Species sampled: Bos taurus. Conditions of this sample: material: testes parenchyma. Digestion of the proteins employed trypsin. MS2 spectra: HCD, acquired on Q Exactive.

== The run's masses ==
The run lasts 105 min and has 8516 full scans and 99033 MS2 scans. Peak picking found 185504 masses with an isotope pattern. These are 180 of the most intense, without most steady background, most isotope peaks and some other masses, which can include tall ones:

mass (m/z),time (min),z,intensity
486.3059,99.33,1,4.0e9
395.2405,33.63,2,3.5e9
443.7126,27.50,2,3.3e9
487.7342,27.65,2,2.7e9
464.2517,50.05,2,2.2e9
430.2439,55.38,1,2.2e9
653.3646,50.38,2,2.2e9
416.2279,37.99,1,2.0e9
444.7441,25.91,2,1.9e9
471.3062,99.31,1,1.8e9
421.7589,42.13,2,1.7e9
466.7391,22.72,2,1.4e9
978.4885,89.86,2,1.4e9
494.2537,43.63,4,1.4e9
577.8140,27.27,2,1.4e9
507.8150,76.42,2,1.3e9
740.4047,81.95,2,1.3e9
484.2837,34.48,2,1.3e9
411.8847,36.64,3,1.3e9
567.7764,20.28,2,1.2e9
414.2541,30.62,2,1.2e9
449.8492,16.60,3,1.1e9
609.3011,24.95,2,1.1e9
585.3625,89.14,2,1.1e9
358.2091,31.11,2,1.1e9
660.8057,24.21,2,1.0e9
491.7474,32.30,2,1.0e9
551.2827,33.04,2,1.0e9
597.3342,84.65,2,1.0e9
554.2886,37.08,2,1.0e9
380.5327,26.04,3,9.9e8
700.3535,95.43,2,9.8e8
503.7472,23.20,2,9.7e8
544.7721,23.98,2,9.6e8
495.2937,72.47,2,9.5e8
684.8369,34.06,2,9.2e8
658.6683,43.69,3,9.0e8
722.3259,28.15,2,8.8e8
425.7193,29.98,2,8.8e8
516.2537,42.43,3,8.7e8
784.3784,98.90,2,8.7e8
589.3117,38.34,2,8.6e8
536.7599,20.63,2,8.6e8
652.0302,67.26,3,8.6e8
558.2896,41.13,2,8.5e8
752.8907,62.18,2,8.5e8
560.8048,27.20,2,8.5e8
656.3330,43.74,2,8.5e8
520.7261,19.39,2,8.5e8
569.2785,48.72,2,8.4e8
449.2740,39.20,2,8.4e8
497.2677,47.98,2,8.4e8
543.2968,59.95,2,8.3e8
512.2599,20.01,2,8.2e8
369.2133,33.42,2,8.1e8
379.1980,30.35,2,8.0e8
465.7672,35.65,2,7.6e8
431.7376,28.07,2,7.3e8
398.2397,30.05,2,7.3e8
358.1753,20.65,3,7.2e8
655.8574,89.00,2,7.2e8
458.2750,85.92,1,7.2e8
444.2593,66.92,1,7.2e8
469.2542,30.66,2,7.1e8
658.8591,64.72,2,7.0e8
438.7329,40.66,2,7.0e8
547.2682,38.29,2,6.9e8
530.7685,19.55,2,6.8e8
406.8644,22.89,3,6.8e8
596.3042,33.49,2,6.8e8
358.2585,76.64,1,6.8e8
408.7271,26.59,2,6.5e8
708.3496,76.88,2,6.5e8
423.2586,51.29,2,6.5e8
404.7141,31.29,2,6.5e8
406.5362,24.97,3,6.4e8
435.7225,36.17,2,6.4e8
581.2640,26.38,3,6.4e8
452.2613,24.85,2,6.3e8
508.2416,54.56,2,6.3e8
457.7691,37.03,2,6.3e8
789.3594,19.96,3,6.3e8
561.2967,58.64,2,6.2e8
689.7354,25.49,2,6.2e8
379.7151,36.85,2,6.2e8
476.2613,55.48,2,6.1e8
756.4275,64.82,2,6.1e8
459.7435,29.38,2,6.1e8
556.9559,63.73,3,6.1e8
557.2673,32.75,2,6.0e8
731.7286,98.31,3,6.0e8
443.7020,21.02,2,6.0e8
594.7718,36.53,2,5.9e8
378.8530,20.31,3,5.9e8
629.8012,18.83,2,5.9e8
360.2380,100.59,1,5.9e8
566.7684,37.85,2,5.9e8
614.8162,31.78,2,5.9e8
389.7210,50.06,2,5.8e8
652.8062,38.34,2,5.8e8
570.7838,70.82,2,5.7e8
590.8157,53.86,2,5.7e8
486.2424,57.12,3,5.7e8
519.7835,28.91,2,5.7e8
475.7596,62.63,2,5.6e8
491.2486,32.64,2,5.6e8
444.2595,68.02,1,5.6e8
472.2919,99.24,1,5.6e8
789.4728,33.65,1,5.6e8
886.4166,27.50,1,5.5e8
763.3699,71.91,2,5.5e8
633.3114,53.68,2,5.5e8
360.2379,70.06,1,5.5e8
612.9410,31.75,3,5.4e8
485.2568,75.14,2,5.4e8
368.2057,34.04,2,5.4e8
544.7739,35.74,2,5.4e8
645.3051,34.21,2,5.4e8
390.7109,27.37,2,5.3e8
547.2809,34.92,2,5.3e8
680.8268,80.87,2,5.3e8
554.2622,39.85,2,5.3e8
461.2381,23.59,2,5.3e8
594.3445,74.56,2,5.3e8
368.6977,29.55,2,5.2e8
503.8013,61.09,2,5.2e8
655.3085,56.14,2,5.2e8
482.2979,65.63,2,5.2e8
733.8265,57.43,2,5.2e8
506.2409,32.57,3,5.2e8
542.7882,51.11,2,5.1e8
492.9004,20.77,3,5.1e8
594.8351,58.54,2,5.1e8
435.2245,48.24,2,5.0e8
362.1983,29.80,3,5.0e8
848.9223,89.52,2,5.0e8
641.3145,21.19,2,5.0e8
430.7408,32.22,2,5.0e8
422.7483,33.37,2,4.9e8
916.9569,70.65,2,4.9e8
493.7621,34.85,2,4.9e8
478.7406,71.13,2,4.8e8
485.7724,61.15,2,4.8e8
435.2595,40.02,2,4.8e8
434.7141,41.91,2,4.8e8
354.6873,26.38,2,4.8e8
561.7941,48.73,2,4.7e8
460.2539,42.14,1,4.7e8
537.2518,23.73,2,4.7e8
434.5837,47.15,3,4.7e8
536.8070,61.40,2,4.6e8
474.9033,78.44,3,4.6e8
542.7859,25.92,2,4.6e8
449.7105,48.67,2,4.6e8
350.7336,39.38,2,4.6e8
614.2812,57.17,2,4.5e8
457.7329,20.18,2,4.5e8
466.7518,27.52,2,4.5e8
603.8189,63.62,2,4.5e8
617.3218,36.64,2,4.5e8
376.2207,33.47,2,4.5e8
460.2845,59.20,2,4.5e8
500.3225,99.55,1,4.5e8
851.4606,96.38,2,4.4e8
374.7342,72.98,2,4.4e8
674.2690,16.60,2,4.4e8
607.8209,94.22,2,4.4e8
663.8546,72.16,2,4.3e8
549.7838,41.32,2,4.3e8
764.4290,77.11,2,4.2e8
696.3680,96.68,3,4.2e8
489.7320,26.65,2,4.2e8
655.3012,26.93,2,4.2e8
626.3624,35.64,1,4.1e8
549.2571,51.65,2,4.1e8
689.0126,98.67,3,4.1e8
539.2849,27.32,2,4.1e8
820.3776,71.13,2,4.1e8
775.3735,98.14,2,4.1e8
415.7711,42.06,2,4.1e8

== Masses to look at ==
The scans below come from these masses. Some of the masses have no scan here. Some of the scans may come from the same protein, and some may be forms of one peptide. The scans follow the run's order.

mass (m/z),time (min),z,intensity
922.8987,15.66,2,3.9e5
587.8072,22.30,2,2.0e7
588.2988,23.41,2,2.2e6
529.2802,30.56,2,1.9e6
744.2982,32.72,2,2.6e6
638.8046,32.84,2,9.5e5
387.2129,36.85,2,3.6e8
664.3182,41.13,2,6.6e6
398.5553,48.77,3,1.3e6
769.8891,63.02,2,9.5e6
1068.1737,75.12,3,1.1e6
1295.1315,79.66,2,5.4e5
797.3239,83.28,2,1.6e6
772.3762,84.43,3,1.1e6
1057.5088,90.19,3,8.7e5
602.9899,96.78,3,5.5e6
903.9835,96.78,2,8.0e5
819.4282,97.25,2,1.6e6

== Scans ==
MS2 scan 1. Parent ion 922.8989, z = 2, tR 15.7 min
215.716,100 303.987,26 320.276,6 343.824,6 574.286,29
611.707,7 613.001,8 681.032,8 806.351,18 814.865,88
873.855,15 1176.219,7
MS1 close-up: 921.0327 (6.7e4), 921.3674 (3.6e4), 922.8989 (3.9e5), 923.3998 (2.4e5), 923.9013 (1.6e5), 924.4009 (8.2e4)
Peptide call: TDPGTQENGNEQPQSDK
Chance of being right: 0.60
From: Endomucin (EMCN, Q0VCS5), if the peptide is right
Peak assignments:
215.716,100[unassigned] 303.987,26[unassigned] 320.276,6[unassigned] 343.824,6[unassigned] 574.286,29[y5]
611.707,7[unassigned] 613.001,8[unassigned] 681.032,8[unassigned] 806.351,18[y15-17^2] 814.865,88[y15^2]
873.855,15[unassigned] 1176.219,7[unassigned]

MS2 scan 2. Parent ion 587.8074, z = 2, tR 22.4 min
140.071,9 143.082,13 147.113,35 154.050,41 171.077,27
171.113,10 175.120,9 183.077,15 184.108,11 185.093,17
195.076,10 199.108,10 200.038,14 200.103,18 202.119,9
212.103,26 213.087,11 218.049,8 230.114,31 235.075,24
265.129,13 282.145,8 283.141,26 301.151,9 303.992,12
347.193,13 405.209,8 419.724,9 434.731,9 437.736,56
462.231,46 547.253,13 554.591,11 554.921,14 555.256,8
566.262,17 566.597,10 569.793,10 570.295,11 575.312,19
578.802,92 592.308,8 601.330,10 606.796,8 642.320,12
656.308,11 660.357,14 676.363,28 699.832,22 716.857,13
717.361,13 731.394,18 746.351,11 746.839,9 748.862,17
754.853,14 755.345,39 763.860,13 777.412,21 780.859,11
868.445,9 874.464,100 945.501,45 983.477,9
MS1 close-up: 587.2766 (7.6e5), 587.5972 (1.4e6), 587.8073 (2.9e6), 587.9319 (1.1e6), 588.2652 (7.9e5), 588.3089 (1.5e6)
Peptide call: QTAPTTLGGSNK
Chance of being right: 0.99
From: Microtubule-associated protein 4 (MAP4, P36225)
Peak assignments:
140.071,9[unassigned] 143.082,13[unassigned] 147.113,35[y1] 154.050,41[unassigned] 171.077,27[unassigned]
171.113,10[internal LG] 175.120,9[unassigned] 183.077,15[unassigned] 184.108,11[unassigned] 185.093,17[unassigned]
195.076,10[unassigned] 199.108,10[internal PT] 200.038,14[unassigned] 200.103,18[unassigned] 202.119,9[a2]
212.103,26[b2-18] 213.087,11[b2-17] 218.049,8[unassigned] 230.114,31[b2] 235.075,24[unassigned]
265.129,13[unassigned] 282.145,8[unassigned] 283.141,26[b3-18] 301.151,9[b3] 303.992,12[unassigned]
347.193,13[unassigned] 405.209,8[y4] 419.724,9[unassigned] 434.731,9[unassigned] 437.736,56[y9^2]
462.231,46[y5] 547.253,13[unassigned] 554.591,11[unassigned] 554.921,14[unassigned] 555.256,8[unassigned]
566.262,17[unassigned] 566.597,10[unassigned] 569.793,10[unassigned] 570.295,11[unassigned] 575.312,19[y6]
578.802,92[p-18^2] 592.308,8[unassigned] 601.330,10[unassigned] 606.796,8[unassigned] 642.320,12[unassigned]
656.308,11[unassigned] 660.357,14[unassigned] 676.363,28[y7] 699.832,22[unassigned] 716.857,13[unassigned]
717.361,13[unassigned] 731.394,18[unassigned] 746.351,11[unassigned] 746.839,9[unassigned] 748.862,17[unassigned]
754.853,14[unassigned] 755.345,39[unassigned] 763.860,13[unassigned] 777.412,21[y8] 780.859,11[unassigned]
868.445,9[unassigned] 874.464,100[y9] 945.501,45[y10] 983.477,9[unassigned]

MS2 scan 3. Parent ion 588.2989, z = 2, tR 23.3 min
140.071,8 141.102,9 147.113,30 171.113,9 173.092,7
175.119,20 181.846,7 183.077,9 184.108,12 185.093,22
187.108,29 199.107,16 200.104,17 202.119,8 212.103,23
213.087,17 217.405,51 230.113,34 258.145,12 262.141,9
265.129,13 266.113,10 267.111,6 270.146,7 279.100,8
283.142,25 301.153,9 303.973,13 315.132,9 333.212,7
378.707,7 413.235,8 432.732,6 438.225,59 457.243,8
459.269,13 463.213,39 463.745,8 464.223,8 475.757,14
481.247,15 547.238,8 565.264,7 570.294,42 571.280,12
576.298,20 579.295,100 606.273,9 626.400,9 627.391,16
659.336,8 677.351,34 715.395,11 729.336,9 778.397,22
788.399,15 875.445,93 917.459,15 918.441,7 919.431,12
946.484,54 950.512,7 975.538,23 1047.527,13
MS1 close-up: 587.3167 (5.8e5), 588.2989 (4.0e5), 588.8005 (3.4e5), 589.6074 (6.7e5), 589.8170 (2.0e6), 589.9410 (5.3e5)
Against scan 2, this peptide measures about 0.98 Da heavier. The peaks in common include scan 2's b2, b3 and y1. Shifted by that mass: scan 2's y5 to 463.213, y6 to 576.298, y7 to 677.351, y8 to 778.397, y9 to 875.445.
Peptide call: QTAPTTLGGSN[Deamidated]K
Chance of being right: 0.99
From: Microtubule-associated protein 4 (MAP4, P36225)
Peak assignments:
140.071,8[unassigned] 141.102,9[unassigned] 147.113,30[y1] 171.113,9[internal LG] 173.092,7[internal TA]
175.119,20[unassigned] 181.846,7[unassigned] 183.077,9[unassigned] 184.108,12[unassigned] 185.093,22[unassigned]
187.108,29[unassigned] 199.107,16[internal PT] 200.104,17[unassigned] 202.119,8[a2] 212.103,23[b2-18]
213.087,17[b2-17] 217.405,51[unassigned] 230.113,34[b2] 258.145,12[unassigned] 262.141,9[y2]
265.129,13[unassigned] 266.113,10[unassigned] 267.111,6[unassigned] 270.146,7[internal TAP] 279.100,8[unassigned]
283.142,25[b3-18] 301.153,9[b3] 303.973,13[unassigned] 315.132,9[unassigned] 333.212,7[unassigned]
378.707,7[unassigned] 413.235,8[unassigned] 432.732,6[unassigned] 438.225,59[y9^2] 457.243,8[unassigned]
459.269,13[unassigned] 463.213,39[y5] 463.745,8[unassigned] 464.223,8[unassigned] 475.757,14[unassigned]
481.247,15[b5-18] 547.238,8[unassigned] 565.264,7[unassigned] 570.294,42[unassigned] 571.280,12[unassigned]
576.298,20[y6] 579.295,100[p-18^2] 606.273,9[unassigned] 626.400,9[unassigned] 627.391,16[unassigned]
659.336,8[y7-18] 677.351,34[y7] 715.395,11[unassigned] 729.336,9[unassigned] 778.397,22[y8]
788.399,15[unassigned] 875.445,93[y9] 917.459,15[unassigned] 918.441,7[unassigned] 919.431,12[unassigned]
946.484,54[y10] 950.512,7[unassigned] 975.538,23[unassigned] 1047.527,13[y11]

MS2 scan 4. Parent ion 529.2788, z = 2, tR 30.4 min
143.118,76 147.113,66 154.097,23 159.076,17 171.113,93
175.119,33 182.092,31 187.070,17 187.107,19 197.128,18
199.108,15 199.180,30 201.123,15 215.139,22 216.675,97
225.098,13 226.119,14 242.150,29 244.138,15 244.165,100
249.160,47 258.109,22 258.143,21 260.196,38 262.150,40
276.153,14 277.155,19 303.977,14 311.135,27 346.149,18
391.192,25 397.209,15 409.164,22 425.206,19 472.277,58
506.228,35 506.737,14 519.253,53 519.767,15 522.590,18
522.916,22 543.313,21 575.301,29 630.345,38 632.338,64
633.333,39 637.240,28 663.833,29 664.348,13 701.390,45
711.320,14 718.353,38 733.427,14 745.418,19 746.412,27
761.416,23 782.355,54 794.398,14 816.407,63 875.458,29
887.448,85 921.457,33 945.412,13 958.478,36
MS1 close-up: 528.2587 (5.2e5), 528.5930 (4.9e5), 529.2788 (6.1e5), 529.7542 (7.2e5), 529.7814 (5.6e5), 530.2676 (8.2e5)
Peptide call: VAAN[Deamidated]ASAPDLK
Chance of being right: 0.99
From: Microtubule-associated protein 4 (MAP4, P36225)
Peak assignments:
143.118,76[a2] 147.113,66[y1] 154.097,23[unassigned] 159.076,17[unassigned] 171.113,93[b2]
175.119,33[unassigned] 182.092,31[unassigned] 187.070,17[unassigned] 187.107,19[unassigned] 197.128,18[unassigned]
199.108,15[unassigned] 199.180,30[unassigned] 201.123,15[unassigned] 215.139,22[unassigned] 216.675,97[unassigned]
225.098,13[unassigned] 226.119,14[unassigned] 242.150,29[b3] 244.138,15[unassigned] 244.165,100[unassigned]
249.160,47[unassigned] 258.109,22[internal AAN[Deamidated]] 258.143,21[unassigned] 260.196,38[y2] 262.150,40[unassigned]
276.153,14[unassigned] 277.155,19[unassigned] 303.977,14[unassigned] 311.135,27[unassigned] 346.149,18[unassigned]
391.192,25[unassigned] 397.209,15[internal APDL] 409.164,22[unassigned] 425.206,19[unassigned] 472.277,58[y4]
506.228,35[unassigned] 506.737,14[unassigned] 519.253,53[unassigned] 519.767,15[unassigned] 522.590,18[unassigned]
522.916,22[unassigned] 543.313,21[y5] 575.301,29[unassigned] 630.345,38[y6] 632.338,64[unassigned]
633.333,39[unassigned] 637.240,28[unassigned] 663.833,29[unassigned] 664.348,13[unassigned] 701.390,45[y7]
711.320,14[unassigned] 718.353,38[unassigned] 733.427,14[unassigned] 745.418,19[unassigned] 746.412,27[unassigned]
761.416,23[unassigned] 782.355,54[unassigned] 794.398,14[unassigned] 816.407,63[y8] 875.458,29[unassigned]
887.448,85[y9] 921.457,33[unassigned] 945.412,13[unassigned] 958.478,36[y10]

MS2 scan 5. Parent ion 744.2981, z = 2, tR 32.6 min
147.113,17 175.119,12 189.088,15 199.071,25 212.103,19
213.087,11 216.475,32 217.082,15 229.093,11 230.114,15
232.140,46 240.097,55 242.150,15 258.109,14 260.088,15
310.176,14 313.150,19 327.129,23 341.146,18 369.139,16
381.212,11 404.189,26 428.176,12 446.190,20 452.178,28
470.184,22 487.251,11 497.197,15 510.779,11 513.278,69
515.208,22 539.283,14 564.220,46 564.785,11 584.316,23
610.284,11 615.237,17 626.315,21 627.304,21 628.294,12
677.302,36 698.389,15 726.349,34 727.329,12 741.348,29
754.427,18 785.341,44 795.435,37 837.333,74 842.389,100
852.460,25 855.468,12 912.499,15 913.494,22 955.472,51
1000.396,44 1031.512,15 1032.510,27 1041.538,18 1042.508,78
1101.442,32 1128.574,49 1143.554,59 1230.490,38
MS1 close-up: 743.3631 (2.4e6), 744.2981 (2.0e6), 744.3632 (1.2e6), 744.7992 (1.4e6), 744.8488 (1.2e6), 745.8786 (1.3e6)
Peptide call: unassigned
Some peaks fit a peptide that may have been co-isolated: DTQTSITDSSAAYK (2+, m/z 744.35): y1 147.113, b2 217.082, y2 310.176, y3 381.212, b4 446.190, y5 539.283, y6 626.315, y8 842.389, y9 955.472, y10 1042.508, y11 1143.554

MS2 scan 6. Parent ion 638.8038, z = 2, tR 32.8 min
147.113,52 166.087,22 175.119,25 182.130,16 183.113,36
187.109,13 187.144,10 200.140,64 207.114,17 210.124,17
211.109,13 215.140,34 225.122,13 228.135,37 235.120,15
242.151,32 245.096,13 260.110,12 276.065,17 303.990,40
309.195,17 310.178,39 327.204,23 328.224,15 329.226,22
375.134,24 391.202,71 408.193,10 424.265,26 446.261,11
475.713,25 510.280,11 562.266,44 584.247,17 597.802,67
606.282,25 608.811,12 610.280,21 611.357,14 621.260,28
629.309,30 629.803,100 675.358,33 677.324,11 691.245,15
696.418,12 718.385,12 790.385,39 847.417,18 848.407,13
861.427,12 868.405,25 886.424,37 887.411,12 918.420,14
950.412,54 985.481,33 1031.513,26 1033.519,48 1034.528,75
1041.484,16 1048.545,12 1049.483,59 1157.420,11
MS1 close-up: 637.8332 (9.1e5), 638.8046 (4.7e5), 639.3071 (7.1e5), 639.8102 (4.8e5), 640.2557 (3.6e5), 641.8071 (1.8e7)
Peptide call: QVVC[Carbamidomethyl]DLGNPM[Oxidation]K
Chance of being right: 0.99
From: Integrin alpha-V (ITGAV, P80746)
Peak assignments:
147.113,52[y1] 166.087,22[unassigned] 175.119,25[unassigned] 182.130,16[unassigned] 183.113,36[unassigned]
187.109,13[unassigned] 187.144,10[unassigned] 200.140,64[a2] 207.114,17[unassigned] 210.124,17[b2-18]
211.109,13[b2-17] 215.140,34[unassigned] 225.122,13[unassigned] 228.135,37[b2] 235.120,15[unassigned]
242.151,32[unassigned] 245.096,13[internal PM[Oxidation]] 260.110,12[internal VC[Carbamidomethyl]] 276.065,17[internal C[Carbamidomethyl]D] 303.990,40[unassigned]
309.195,17[b3-18] 310.178,39[b3-17] 327.204,23[b3] 328.224,15[unassigned] 329.226,22[unassigned]
375.134,24[internal VC[Carbamidomethyl]D] 391.202,71[y3] 408.193,10[unassigned] 424.265,26[unassigned] 446.261,11[unassigned]
475.713,25[y8^2] 510.280,11[unassigned] 562.266,44[y5] 584.247,17[b5-18] 597.802,67[unassigned]
606.282,25[unassigned] 608.811,12[unassigned] 610.280,21[unassigned] 611.357,14[y6-64] 621.260,28[unassigned]
629.309,30[unassigned] 629.803,100[p-18^2] 675.358,33[y6] 677.324,11[unassigned] 691.245,15[unassigned]
696.418,12[unassigned] 718.385,12[unassigned] 790.385,39[y7] 847.417,18[unassigned] 848.407,13[unassigned]
861.427,12[unassigned] 868.405,25[b8-18] 886.424,37[b8] 887.411,12[unassigned] 918.420,14[unassigned]
950.412,54[y8] 985.481,33[y9-64] 1031.513,26[unassigned] 1033.519,48[unassigned] 1034.528,75[unassigned]
1041.484,16[unassigned] 1048.545,12[unassigned] 1049.483,59[y9] 1157.420,11[unassigned]

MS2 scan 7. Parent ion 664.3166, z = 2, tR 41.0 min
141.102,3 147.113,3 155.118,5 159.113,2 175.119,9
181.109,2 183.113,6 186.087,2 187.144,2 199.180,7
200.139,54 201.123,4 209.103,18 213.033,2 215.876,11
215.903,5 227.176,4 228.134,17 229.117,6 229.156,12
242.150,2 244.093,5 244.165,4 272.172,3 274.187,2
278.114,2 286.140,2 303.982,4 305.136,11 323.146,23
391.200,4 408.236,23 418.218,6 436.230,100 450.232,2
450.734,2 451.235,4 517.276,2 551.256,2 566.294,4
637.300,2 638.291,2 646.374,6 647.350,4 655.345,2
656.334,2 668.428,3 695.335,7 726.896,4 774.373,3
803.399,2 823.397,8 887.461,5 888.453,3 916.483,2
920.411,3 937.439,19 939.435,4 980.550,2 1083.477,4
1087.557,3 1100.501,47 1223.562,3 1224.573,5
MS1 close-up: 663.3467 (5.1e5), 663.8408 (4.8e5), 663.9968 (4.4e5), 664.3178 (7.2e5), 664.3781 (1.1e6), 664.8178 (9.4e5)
Peptide call: NIYNQEEYVR
Chance of being right: 0.99
From: Major histocompatibility complex class II (DQB1, P79444)
Peak assignments:
141.102,3[unassigned] 147.113,3[unassigned] 155.118,5[unassigned] 159.113,2[unassigned] 175.119,9[y1]
181.109,2[unassigned] 183.113,6[unassigned] 186.087,2[unassigned] 187.144,2[unassigned] 199.180,7[unassigned]
200.139,54[a2] 201.123,4[unassigned] 209.103,18[unassigned] 213.033,2[unassigned] 215.876,11[unassigned]
215.903,5[unassigned] 227.176,4[unassigned] 228.134,17[b2] 229.117,6[unassigned] 229.156,12[unassigned]
242.150,2[unassigned] 244.093,5[unassigned] 244.165,4[unassigned] 272.172,3[unassigned] 274.187,2[y2]
278.114,2[unassigned] 286.140,2[unassigned] 303.982,4[unassigned] 305.136,11[unassigned] 323.146,23[unassigned]
391.200,4[b3] 408.236,23[unassigned] 418.218,6[unassigned] 436.230,100[unassigned] 450.232,2[unassigned]
450.734,2[unassigned] 451.235,4[unassigned] 517.276,2[unassigned] 551.256,2[unassigned] 566.294,4[y4]
637.300,2[unassigned] 638.291,2[unassigned] 646.374,6[unassigned] 647.350,4[unassigned] 655.345,2[unassigned]
656.334,2[unassigned] 668.428,3[unassigned] 695.335,7[y5] 726.896,4[unassigned] 774.373,3[unassigned]
803.399,2[unassigned] 823.397,8[y6] 887.461,5[unassigned] 888.453,3[unassigned] 916.483,2[unassigned]
920.411,3[y7-17] 937.439,19[y7] 939.435,4[unassigned] 980.550,2[unassigned] 1083.477,4[y8-17]
1087.557,3[unassigned] 1100.501,47[y8] 1223.562,3[unassigned] 1224.573,5[unassigned]

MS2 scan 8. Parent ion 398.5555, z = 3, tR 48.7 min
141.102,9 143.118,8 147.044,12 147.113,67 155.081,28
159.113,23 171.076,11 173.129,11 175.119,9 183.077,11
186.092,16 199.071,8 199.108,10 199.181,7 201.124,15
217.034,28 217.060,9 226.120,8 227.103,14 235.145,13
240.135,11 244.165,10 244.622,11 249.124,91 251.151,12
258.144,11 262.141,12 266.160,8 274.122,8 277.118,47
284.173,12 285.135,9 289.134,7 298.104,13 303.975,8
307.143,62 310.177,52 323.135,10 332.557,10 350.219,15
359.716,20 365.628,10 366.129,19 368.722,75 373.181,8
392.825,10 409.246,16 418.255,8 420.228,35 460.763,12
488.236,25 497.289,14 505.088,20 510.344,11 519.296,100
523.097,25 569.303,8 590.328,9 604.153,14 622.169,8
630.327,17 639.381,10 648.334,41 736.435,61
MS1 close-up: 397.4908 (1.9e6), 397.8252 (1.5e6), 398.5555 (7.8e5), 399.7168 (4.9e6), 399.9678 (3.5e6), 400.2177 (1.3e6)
Peptide call: EAASVPELLHK
Chance of being right: 0.99
From: Alpha-ketoglutarate-dependent dioxygenase FTO (FTO, A0AAA9TZA6)
Peak assignments:
141.102,9[unassigned] 143.118,8[unassigned] 147.044,12[unassigned] 147.113,67[y1] 155.081,28[unassigned]
159.113,23[unassigned] 171.076,11[unassigned] 173.129,11[unassigned] 175.119,9[unassigned] 183.077,11[b2-18]
186.092,16[unassigned] 199.071,8[unassigned] 199.108,10[unassigned] 199.181,7[unassigned] 201.124,15[unassigned]
217.034,28[unassigned] 217.060,9[unassigned] 226.120,8[unassigned] 227.103,14[unassigned] 235.145,13[unassigned]
240.135,11[internal ASV-18] 244.165,10[unassigned] 244.622,11[unassigned] 249.124,91[unassigned] 251.151,12[unassigned]
258.144,11[internal ASV] 262.141,12[unassigned] 266.160,8[y2-18] 274.122,8[unassigned] 277.118,47[unassigned]
284.173,12[y2] 285.135,9[unassigned] 289.134,7[unassigned] 298.104,13[unassigned] 303.975,8[unassigned]
307.143,62[unassigned] 310.177,52[unassigned] 323.135,10[unassigned] 332.557,10[unassigned] 350.219,15[unassigned]
359.716,20[y6-18^2] 365.628,10[unassigned] 366.129,19[unassigned] 368.722,75[y6^2] 373.181,8[unassigned]
392.825,10[unassigned] 409.246,16[y7-18^2] 418.255,8[y7^2] 420.228,35[unassigned] 460.763,12[unassigned]
488.236,25[unassigned] 497.289,14[y9^2] 505.088,20[unassigned] 510.344,11[y4] 519.296,100[unassigned]
523.097,25[unassigned] 569.303,8[unassigned] 590.328,9[internal PELLH] 604.153,14[unassigned] 622.169,8[unassigned]
630.327,17[unassigned] 639.381,10[y5] 648.334,41[unassigned] 736.435,61[y6]

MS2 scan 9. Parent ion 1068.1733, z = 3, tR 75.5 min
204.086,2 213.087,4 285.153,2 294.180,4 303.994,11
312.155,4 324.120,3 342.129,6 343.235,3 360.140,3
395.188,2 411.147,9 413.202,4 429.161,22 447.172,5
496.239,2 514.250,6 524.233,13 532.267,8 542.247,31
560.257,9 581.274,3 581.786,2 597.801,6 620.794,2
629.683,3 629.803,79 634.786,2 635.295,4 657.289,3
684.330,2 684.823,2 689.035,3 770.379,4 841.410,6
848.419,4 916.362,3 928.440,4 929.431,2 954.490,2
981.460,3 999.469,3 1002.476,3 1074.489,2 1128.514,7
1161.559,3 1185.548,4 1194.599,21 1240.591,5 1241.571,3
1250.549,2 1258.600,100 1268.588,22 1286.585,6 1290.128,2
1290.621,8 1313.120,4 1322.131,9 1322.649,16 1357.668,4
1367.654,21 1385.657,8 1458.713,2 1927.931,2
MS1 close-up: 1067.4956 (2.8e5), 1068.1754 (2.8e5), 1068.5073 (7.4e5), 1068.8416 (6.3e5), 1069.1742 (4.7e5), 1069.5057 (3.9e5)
Peptide call: ETESIPPVTM[Oxidation]DLASAEGTVPPTDQEM[Oxidation]TPVK
Chance of being right: 0.90
From: Microtubule-associated protein 4 (MAP4, P36225)
Peak assignments:
204.086,2[unassigned] 213.087,4[b2-18] 285.153,2[unassigned] 294.180,4[internal PPV] 303.994,11[unassigned]
312.155,4[unassigned] 324.120,3[unassigned] 342.129,6[b3-18] 343.235,3[y3] 360.140,3[b3]
395.188,2[unassigned] 411.147,9[unassigned] 413.202,4[unassigned] 429.161,22[b4-18] 447.172,5[b4]
496.239,2[unassigned] 514.250,6[unassigned] 524.233,13[y9-17^2] 532.267,8[unassigned] 542.247,31[b5-18]
560.257,9[b5] 581.274,3[y10^2] 581.786,2[unassigned] 597.801,6[y11-64^2] 620.794,2[y11-18^2]
629.683,3[unassigned] 629.803,79[y11^2] 634.786,2[unassigned] 635.295,4[unassigned] 657.289,3[internal PPVTM[Oxidation]D]
684.330,2[unassigned] 684.823,2[unassigned] 689.035,3[unassigned] 770.379,4[unassigned] 841.410,6[unassigned]
848.419,4[y7] 916.362,3[unassigned] 928.440,4[y18-18^2] 929.431,2[unassigned] 954.490,2[unassigned]
981.460,3[unassigned] 999.469,3[unassigned] 1002.476,3[unassigned] 1074.489,2[unassigned] 1128.514,7[unassigned]
1161.559,3[unassigned] 1185.548,4[unassigned] 1194.599,21[y11-64] 1240.591,5[y11-18] 1241.571,3[y11-17]
1250.549,2[unassigned] 1258.600,100[y11] 1268.588,22[unassigned] 1286.585,6[unassigned] 1290.128,2[y25-64^2]
1290.621,8[unassigned] 1313.120,4[y25-18^2] 1322.131,9[y25^2] 1322.649,16[unassigned] 1357.668,4[y12]
1367.654,21[unassigned] 1385.657,8[unassigned] 1458.713,2[y13] 1927.931,2[unassigned]

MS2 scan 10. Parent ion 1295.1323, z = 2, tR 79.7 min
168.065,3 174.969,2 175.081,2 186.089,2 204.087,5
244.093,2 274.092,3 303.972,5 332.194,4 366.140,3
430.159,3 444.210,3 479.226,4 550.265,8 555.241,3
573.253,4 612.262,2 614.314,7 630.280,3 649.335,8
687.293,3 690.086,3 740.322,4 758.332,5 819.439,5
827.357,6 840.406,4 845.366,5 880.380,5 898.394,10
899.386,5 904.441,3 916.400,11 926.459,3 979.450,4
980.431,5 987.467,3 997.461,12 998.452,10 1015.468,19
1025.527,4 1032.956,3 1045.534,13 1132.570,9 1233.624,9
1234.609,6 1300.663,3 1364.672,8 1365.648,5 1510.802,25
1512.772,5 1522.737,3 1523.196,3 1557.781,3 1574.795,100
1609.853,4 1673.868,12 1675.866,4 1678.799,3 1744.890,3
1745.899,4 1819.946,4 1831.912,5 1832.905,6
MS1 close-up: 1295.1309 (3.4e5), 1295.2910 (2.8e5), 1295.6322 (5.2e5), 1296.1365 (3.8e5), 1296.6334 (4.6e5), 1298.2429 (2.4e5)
Peptide call: SLQDEGQSAVPLMTSPEAVVAM[Oxidation]GQK
Chance of being right: 0.99
From: Microtubule-associated protein 4 (MAP4, P36225)
Peak assignments:
168.065,3[unassigned] 174.969,2[unassigned] 175.081,2[unassigned] 186.089,2[internal GQ] 204.087,5[unassigned]
244.093,2[internal QD] 274.092,3[unassigned] 303.972,5[unassigned] 332.194,4[y3] 366.140,3[unassigned]
430.159,3[internal QDEG] 444.210,3[b4] 479.226,4[y4] 550.265,8[y5] 555.241,3[b5-18]
573.253,4[b5] 612.262,2[b6-18] 614.314,7[unassigned] 630.280,3[b6] 649.335,8[y6]
687.293,3[unassigned] 690.086,3[unassigned] 740.322,4[b7-18] 758.332,5[b7] 819.439,5[y8]
827.357,6[b8-18] 840.406,4[unassigned] 845.366,5[b8] 880.380,5[unassigned] 898.394,10[b9-18]
899.386,5[b9-17] 904.441,3[unassigned] 916.400,11[b9] 926.459,3[unassigned] 979.450,4[unassigned]
980.431,5[unassigned] 987.467,3[unassigned] 997.461,12[b10-18] 998.452,10[b10-17] 1015.468,19[b10]
1025.527,4[unassigned] 1032.956,3[unassigned] 1045.534,13[y10] 1132.570,9[y11] 1233.624,9[y12]
1234.609,6[unassigned] 1300.663,3[y13-64] 1364.672,8[y13] 1365.648,5[unassigned] 1510.802,25[y15-64]
1512.772,5[unassigned] 1522.737,3[unassigned] 1523.196,3[unassigned] 1557.781,3[y15-17] 1574.795,100[y15]
1609.853,4[unassigned] 1673.868,12[y16] 1675.866,4[unassigned] 1678.799,3[unassigned] 1744.890,3[y17]
1745.899,4[y17 M+1] 1819.946,4[unassigned] 1831.912,5[y18] 1832.905,6[y18 M+1]

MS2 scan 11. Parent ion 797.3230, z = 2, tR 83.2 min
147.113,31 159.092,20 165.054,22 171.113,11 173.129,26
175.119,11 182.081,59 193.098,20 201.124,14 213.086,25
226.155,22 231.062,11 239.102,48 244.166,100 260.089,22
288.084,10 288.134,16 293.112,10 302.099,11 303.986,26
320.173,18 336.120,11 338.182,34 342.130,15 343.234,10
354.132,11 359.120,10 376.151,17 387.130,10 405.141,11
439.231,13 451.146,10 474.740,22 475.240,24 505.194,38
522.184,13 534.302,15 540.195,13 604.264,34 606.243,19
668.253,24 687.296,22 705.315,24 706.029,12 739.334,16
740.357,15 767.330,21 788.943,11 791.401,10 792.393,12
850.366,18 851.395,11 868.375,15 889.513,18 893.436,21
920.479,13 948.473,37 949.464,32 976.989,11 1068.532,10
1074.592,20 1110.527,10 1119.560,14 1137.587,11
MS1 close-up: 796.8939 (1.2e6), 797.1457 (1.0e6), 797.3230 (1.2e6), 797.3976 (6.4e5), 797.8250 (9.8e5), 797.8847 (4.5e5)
Peptide call: YPDYEVTWADDGY
Chance of being right: 0.99
From: 14 kDa phosphohistidine phosphatase (PHPT1, Q32PA4)
Peak assignments:
147.113,31[unassigned] 159.092,20[W immonium] 165.054,22[unassigned] 171.113,11[unassigned] 173.129,26[unassigned]
175.119,11[unassigned] 182.081,59[y1] 193.098,20[unassigned] 201.124,14[unassigned] 213.086,25[unassigned]
226.155,22[unassigned] 231.062,11[unassigned] 239.102,48[y2] 244.166,100[unassigned] 260.089,22[unassigned]
288.084,10[internal DDG] 288.134,16[unassigned] 293.112,10[unassigned] 302.099,11[internal ADD] 303.986,26[unassigned]
320.173,18[unassigned] 336.120,11[y3-18] 338.182,34[unassigned] 342.130,15[unassigned] 343.234,10[unassigned]
354.132,11[y3] 359.120,10[internal ADDG] 376.151,17[b3] 387.130,10[unassigned] 405.141,11[unassigned]
439.231,13[unassigned] 451.146,10[y4-18] 474.740,22[unassigned] 475.240,24[unassigned] 505.194,38[internal PDYE]
522.184,13[y5-18] 534.302,15[unassigned] 540.195,13[y5] 604.264,34[internal PDYEV] 606.243,19[unassigned]
668.253,24[b5] 687.296,22[unassigned] 705.315,24[internal PDYEVT] 706.029,12[unassigned] 739.334,16[a6]
740.357,15[unassigned] 767.330,21[b6] 788.943,11[unassigned] 791.401,10[unassigned] 792.393,12[unassigned]
850.366,18[b7-18] 851.395,11[unassigned] 868.375,15[b7] 889.513,18[unassigned] 893.436,21[unassigned]
920.479,13[unassigned] 948.473,37[unassigned] 949.464,32[unassigned] 976.989,11[unassigned] 1068.532,10[unassigned]
1074.592,20[unassigned] 1110.527,10[unassigned] 1119.560,14[unassigned] 1137.587,11[unassigned]

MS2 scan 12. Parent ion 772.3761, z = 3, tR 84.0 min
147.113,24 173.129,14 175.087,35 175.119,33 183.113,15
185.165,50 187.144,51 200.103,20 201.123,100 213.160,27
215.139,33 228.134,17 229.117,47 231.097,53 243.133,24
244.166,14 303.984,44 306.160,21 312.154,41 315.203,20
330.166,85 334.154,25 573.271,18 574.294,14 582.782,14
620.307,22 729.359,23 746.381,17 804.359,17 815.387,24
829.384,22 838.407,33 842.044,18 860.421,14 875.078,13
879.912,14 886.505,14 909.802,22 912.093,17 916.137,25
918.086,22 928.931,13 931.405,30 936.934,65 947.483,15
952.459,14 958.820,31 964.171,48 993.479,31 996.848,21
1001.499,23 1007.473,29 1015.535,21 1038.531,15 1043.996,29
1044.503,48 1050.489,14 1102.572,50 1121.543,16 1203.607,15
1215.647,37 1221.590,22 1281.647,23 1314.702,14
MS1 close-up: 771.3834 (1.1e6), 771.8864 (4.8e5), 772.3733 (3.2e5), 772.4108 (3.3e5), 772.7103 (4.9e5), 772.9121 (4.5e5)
Peptide call: DLTLNEGDVHTLGC[Carbamidomethyl]GIAEC[Carbamidomethyl]LK
Chance of being right: 0.90
From: Integrin alpha-V (ITGAV, P80746)
Peak assignments:
147.113,24[y1] 173.129,14[unassigned] 175.087,35[unassigned] 175.119,33[unassigned] 183.113,15[unassigned]
185.165,50[unassigned] 187.144,51[unassigned] 200.103,20[unassigned] 201.123,100[a2] 213.160,27[unassigned]
215.139,33[unassigned] 228.134,17[unassigned] 229.117,47[b2] 231.097,53[unassigned] 243.133,24[unassigned]
244.166,14[unassigned] 303.984,44[unassigned] 306.160,21[unassigned] 312.154,41[b3-18] 315.203,20[unassigned]
330.166,85[b3] 334.154,25[unassigned] 573.271,18[unassigned] 574.294,14[unassigned] 582.782,14[unassigned]
620.307,22[y5] 729.359,23[y13^2] 746.381,17[unassigned] 804.359,17[unassigned] 815.387,24[y15^2]
829.384,22[unassigned] 838.407,33[unassigned] 842.044,18[unassigned] 860.421,14[unassigned] 875.078,13[unassigned]
879.912,14[y16^2] 886.505,14[unassigned] 909.802,22[unassigned] 912.093,17[unassigned] 916.137,25[unassigned]
918.086,22[unassigned] 928.931,13[unassigned] 931.405,30[unassigned] 936.934,65[y17^2] 947.483,15[unassigned]
952.459,14[unassigned] 958.820,31[unassigned] 964.171,48[unassigned] 993.479,31[y18^2] 996.848,21[unassigned]
1001.499,23[unassigned] 1007.473,29[y9] 1015.535,21[unassigned] 1038.531,15[unassigned] 1043.996,29[y19^2]
1044.503,48[y19^2 M+1] 1050.489,14[unassigned] 1102.572,50[unassigned] 1121.543,16[unassigned] 1203.607,15[unassigned]
1215.647,37[unassigned] 1221.590,22[y11] 1281.647,23[unassigned] 1314.702,14[unassigned]

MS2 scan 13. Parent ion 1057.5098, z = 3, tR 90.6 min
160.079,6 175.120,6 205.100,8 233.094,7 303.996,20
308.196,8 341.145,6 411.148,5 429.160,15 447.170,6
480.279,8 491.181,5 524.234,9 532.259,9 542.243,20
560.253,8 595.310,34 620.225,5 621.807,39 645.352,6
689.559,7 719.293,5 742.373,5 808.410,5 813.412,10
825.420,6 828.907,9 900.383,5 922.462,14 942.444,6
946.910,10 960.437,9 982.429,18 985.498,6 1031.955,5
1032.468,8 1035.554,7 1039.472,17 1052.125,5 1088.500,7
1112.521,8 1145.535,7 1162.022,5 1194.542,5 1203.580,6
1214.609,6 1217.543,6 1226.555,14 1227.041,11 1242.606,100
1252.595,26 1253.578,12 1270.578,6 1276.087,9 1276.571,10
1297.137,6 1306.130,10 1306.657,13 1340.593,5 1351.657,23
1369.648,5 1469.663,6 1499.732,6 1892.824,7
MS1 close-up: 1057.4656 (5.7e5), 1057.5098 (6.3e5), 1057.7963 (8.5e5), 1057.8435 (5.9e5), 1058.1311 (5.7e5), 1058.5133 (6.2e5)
Against scan 9, this peptide measures about 31.99 Da lighter. The peaks in common include that scan's b4 and b5. Shifted by that mass, divided by the ion's charge: that scan's y25^2 to 1306.130.
Peptide call: ETESIPPVTMDLASAEGTVPPTDQEMTPVK
Chance of being right: 0.60
From: Microtubule-associated protein 4 (MAP4, P36225), if the peptide is right
Peak assignments:
160.079,6[unassigned] 175.120,6[unassigned] 205.100,8[unassigned] 233.094,7[unassigned] 303.996,20[unassigned]
308.196,8[internal IPP] 341.145,6[unassigned] 411.148,5[unassigned] 429.160,15[b4-18] 447.170,6[b4]
480.279,8[unassigned] 491.181,5[unassigned] 524.234,9[unassigned] 532.259,9[a5] 542.243,20[b5-18]
560.253,8[b5] 595.310,34[unassigned] 620.225,5[unassigned] 621.807,39[y11^2] 645.352,6[unassigned]
689.559,7[unassigned] 719.293,5[unassigned] 742.373,5[unassigned] 808.410,5[unassigned] 813.412,10[unassigned]
825.420,6[unassigned] 828.907,9[unassigned] 900.383,5[unassigned] 922.462,14[unassigned] 942.444,6[unassigned]
946.910,10[unassigned] 960.437,9[unassigned] 982.429,18[unassigned] 985.498,6[unassigned] 1031.955,5[unassigned]
1032.468,8[unassigned] 1035.554,7[unassigned] 1039.472,17[unassigned] 1052.125,5[unassigned] 1088.500,7[unassigned]
1112.521,8[unassigned] 1145.535,7[y10] 1162.022,5[unassigned] 1194.542,5[unassigned] 1203.580,6[unassigned]
1214.609,6[unassigned] 1217.543,6[unassigned] 1226.555,14[unassigned] 1227.041,11[unassigned] 1242.606,100[y11]
1252.595,26[unassigned] 1253.578,12[unassigned] 1270.578,6[unassigned] 1276.087,9[unassigned] 1276.571,10[unassigned]
1297.137,6[y25-18^2] 1306.130,10[y25^2] 1306.657,13[unassigned] 1340.593,5[unassigned] 1351.657,23[unassigned]
1369.648,5[unassigned] 1469.663,6[unassigned] 1499.732,6[y14] 1892.824,7[unassigned]

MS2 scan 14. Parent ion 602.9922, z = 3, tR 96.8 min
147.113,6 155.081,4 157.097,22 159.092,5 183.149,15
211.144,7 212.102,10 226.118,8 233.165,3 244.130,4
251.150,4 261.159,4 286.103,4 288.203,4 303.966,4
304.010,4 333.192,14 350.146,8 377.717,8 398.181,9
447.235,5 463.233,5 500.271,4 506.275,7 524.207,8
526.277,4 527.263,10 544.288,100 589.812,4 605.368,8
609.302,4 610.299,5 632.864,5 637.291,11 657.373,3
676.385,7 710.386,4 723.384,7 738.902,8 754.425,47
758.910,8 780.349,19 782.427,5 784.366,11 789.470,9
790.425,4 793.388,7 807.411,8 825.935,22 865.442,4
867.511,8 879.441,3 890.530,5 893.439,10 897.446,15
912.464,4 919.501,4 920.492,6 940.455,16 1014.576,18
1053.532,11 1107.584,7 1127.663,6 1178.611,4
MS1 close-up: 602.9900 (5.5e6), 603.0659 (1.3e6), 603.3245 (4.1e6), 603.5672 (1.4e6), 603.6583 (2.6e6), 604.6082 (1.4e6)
Peptide call: GVSSPDHIFLPIPNWK
Chance of being right: 0.99
From: Integrin alpha-V (ITGAV, P80746)
Peak assignments:
147.113,6[y1] 155.081,4[unassigned] 157.097,22[b2] 159.092,5[W immonium] 183.149,15[internal LP-28]
211.144,7[internal LP] 212.102,10[internal PN] 226.118,8[b3-18] 233.165,3[internal IF-28] 244.130,4[b3]
251.150,4[internal HI] 261.159,4[internal IF] 286.103,4[unassigned] 288.203,4[unassigned] 303.966,4[unassigned]
304.010,4[unassigned] 333.192,14[y2] 350.146,8[internal PDH] 377.717,8[y6^2] 398.181,9[internal PNW]
447.235,5[y3] 463.233,5[internal PDHI] 500.271,4[unassigned] 506.275,7[unassigned] 524.207,8[unassigned]
526.277,4[y4-18] 527.263,10[unassigned] 544.288,100[y4] 589.812,4[unassigned] 605.368,8[unassigned]
609.302,4[unassigned] 610.299,5[internal PDHIF] 632.864,5[y10^2] 637.291,11[unassigned] 657.373,3[y5]
676.385,7[unassigned] 710.386,4[unassigned] 723.384,7[internal PDHIFL] 738.902,8[y12^2] 754.425,47[y6]
758.910,8[unassigned] 780.349,19[unassigned] 782.427,5[y13^2] 784.366,11[unassigned] 789.470,9[unassigned]
790.425,4[unassigned] 793.388,7[b8] 807.411,8[unassigned] 825.935,22[y14^2] 865.442,4[unassigned]
867.511,8[y7] 879.441,3[unassigned] 890.530,5[unassigned] 893.439,10[unassigned] 897.446,15[unassigned]
912.464,4[a9] 919.501,4[unassigned] 920.492,6[unassigned] 940.455,16[b9] 1014.576,18[y8]
1053.532,11[b10] 1107.584,7[unassigned] 1127.663,6[y9] 1178.611,4[unassigned]

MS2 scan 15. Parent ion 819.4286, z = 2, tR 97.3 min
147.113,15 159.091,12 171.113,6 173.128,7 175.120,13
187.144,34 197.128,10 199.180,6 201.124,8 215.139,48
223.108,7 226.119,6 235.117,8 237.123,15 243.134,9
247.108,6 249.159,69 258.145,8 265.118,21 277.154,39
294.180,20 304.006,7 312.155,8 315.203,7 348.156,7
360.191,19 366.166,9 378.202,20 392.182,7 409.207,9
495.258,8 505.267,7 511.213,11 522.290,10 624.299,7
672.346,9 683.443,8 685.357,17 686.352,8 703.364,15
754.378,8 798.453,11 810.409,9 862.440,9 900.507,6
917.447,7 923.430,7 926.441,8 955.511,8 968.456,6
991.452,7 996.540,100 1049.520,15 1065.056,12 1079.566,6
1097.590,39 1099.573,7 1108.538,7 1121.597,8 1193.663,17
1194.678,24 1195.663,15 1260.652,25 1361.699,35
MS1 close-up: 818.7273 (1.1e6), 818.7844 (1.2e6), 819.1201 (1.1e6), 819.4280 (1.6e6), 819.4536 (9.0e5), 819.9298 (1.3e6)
Peptide call: IYTYTPTLYLDFK
Chance of being right: 0.99
From: Pirin (PIR, A6QQH1)
Peak assignments:
147.113,15[y1] 159.091,12[unassigned] 171.113,6[unassigned] 173.128,7[unassigned] 175.120,13[unassigned]
187.144,34[internal TL-28] 197.128,10[internal TL-18] 199.180,6[unassigned] 201.124,8[unassigned] 215.139,48[internal TL]
223.108,7[unassigned] 226.119,6[unassigned] 235.117,8[unassigned] 237.123,15[internal YT-28] 243.134,9[unassigned]
247.108,6[internal YT-18] 249.159,69[a2] 258.145,8[unassigned] 265.118,21[internal YT] 277.154,39[b2]
294.180,20[y2] 304.006,7[unassigned] 312.155,8[unassigned] 315.203,7[unassigned] 348.156,7[internal TYT-18]
360.191,19[b3-18] 366.166,9[internal TYT] 378.202,20[b3] 392.182,7[y3-17] 409.207,9[y3]
495.258,8[unassigned] 505.267,7[y4-17] 511.213,11[unassigned] 522.290,10[y4] 624.299,7[b5-18]
672.346,9[y11-18^2] 683.443,8[unassigned] 685.357,17[y5] 686.352,8[unassigned] 703.364,15[internal PTLYLD]
754.378,8[y12-17^2] 798.453,11[unassigned] 810.409,9[unassigned] 862.440,9[unassigned] 900.507,6[unassigned]
917.447,7[unassigned] 923.430,7[unassigned] 926.441,8[unassigned] 955.511,8[unassigned] 968.456,6[unassigned]
991.452,7[unassigned] 996.540,100[y8] 1049.520,15[unassigned] 1065.056,12[unassigned] 1079.566,6[y9-18]
1097.590,39[y9] 1099.573,7[unassigned] 1108.538,7[unassigned] 1121.597,8[unassigned] 1193.663,17[unassigned]
1194.678,24[unassigned] 1195.663,15[unassigned] 1260.652,25[y10] 1361.699,35[y11]

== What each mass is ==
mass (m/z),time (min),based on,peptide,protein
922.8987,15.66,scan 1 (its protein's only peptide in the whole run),TDPGTQENGNEQPQSDK (uncertain),"EMCN, if the peptide is right (rests on one peptide)"
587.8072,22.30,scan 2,QTAPTTLGGSNK,MAP4
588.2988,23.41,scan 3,QTAPTTLGGSN[Deamidated]K,MAP4
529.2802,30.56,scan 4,VAAN[Deamidated]ASAPDLK,MAP4
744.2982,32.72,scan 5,no label,-
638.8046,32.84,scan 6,QVVC[Carbamidomethyl]DLGNPM[Oxidation]K,ITGAV
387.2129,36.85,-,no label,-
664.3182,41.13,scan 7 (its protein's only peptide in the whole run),NIYNQEEYVR,DQB1 (rests on one peptide)
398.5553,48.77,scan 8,EAASVPELLHK,FTO
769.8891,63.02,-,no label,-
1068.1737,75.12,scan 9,ETESIPPVTM[Oxidation]DLASAEGTVPPTDQEM[Oxidation]TPVK,MAP4
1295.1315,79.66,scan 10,SLQDEGQSAVPLMTSPEAVVAM[Oxidation]GQK,MAP4
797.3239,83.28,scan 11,YPDYEVTWADDGY,PHPT1
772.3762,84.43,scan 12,DLTLNEGDVHTLGC[Carbamidomethyl]GIAEC[Carbamidomethyl]LK,ITGAV
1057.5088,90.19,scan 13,ETESIPPVTMDLASAEGTVPPTDQEMTPVK (uncertain),"MAP4, if the peptide is right"
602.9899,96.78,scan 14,GVSSPDHIFLPIPNWK,ITGAV
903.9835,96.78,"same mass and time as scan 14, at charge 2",GVSSPDHIFLPIPNWK,ITGAV
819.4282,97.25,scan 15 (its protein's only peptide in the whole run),IYTYTPTLYLDFK,PIR (rests on one peptide)

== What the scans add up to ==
- Scans 2, 3, 4, 9 and 10: 4 peptides of Microtubule-associated protein 4 (MAP4, P36225). These scans cover residues 353-382, 558-582, 674-685 and 869-879 of its 1072 residues. Scan 13 may belong here too.
- Scans 6, 12 and 14: 3 peptides of Integrin alpha-V (ITGAV, P80746). These scans cover residues 708-718, 776-791 and 891-911 of its 1048 residues.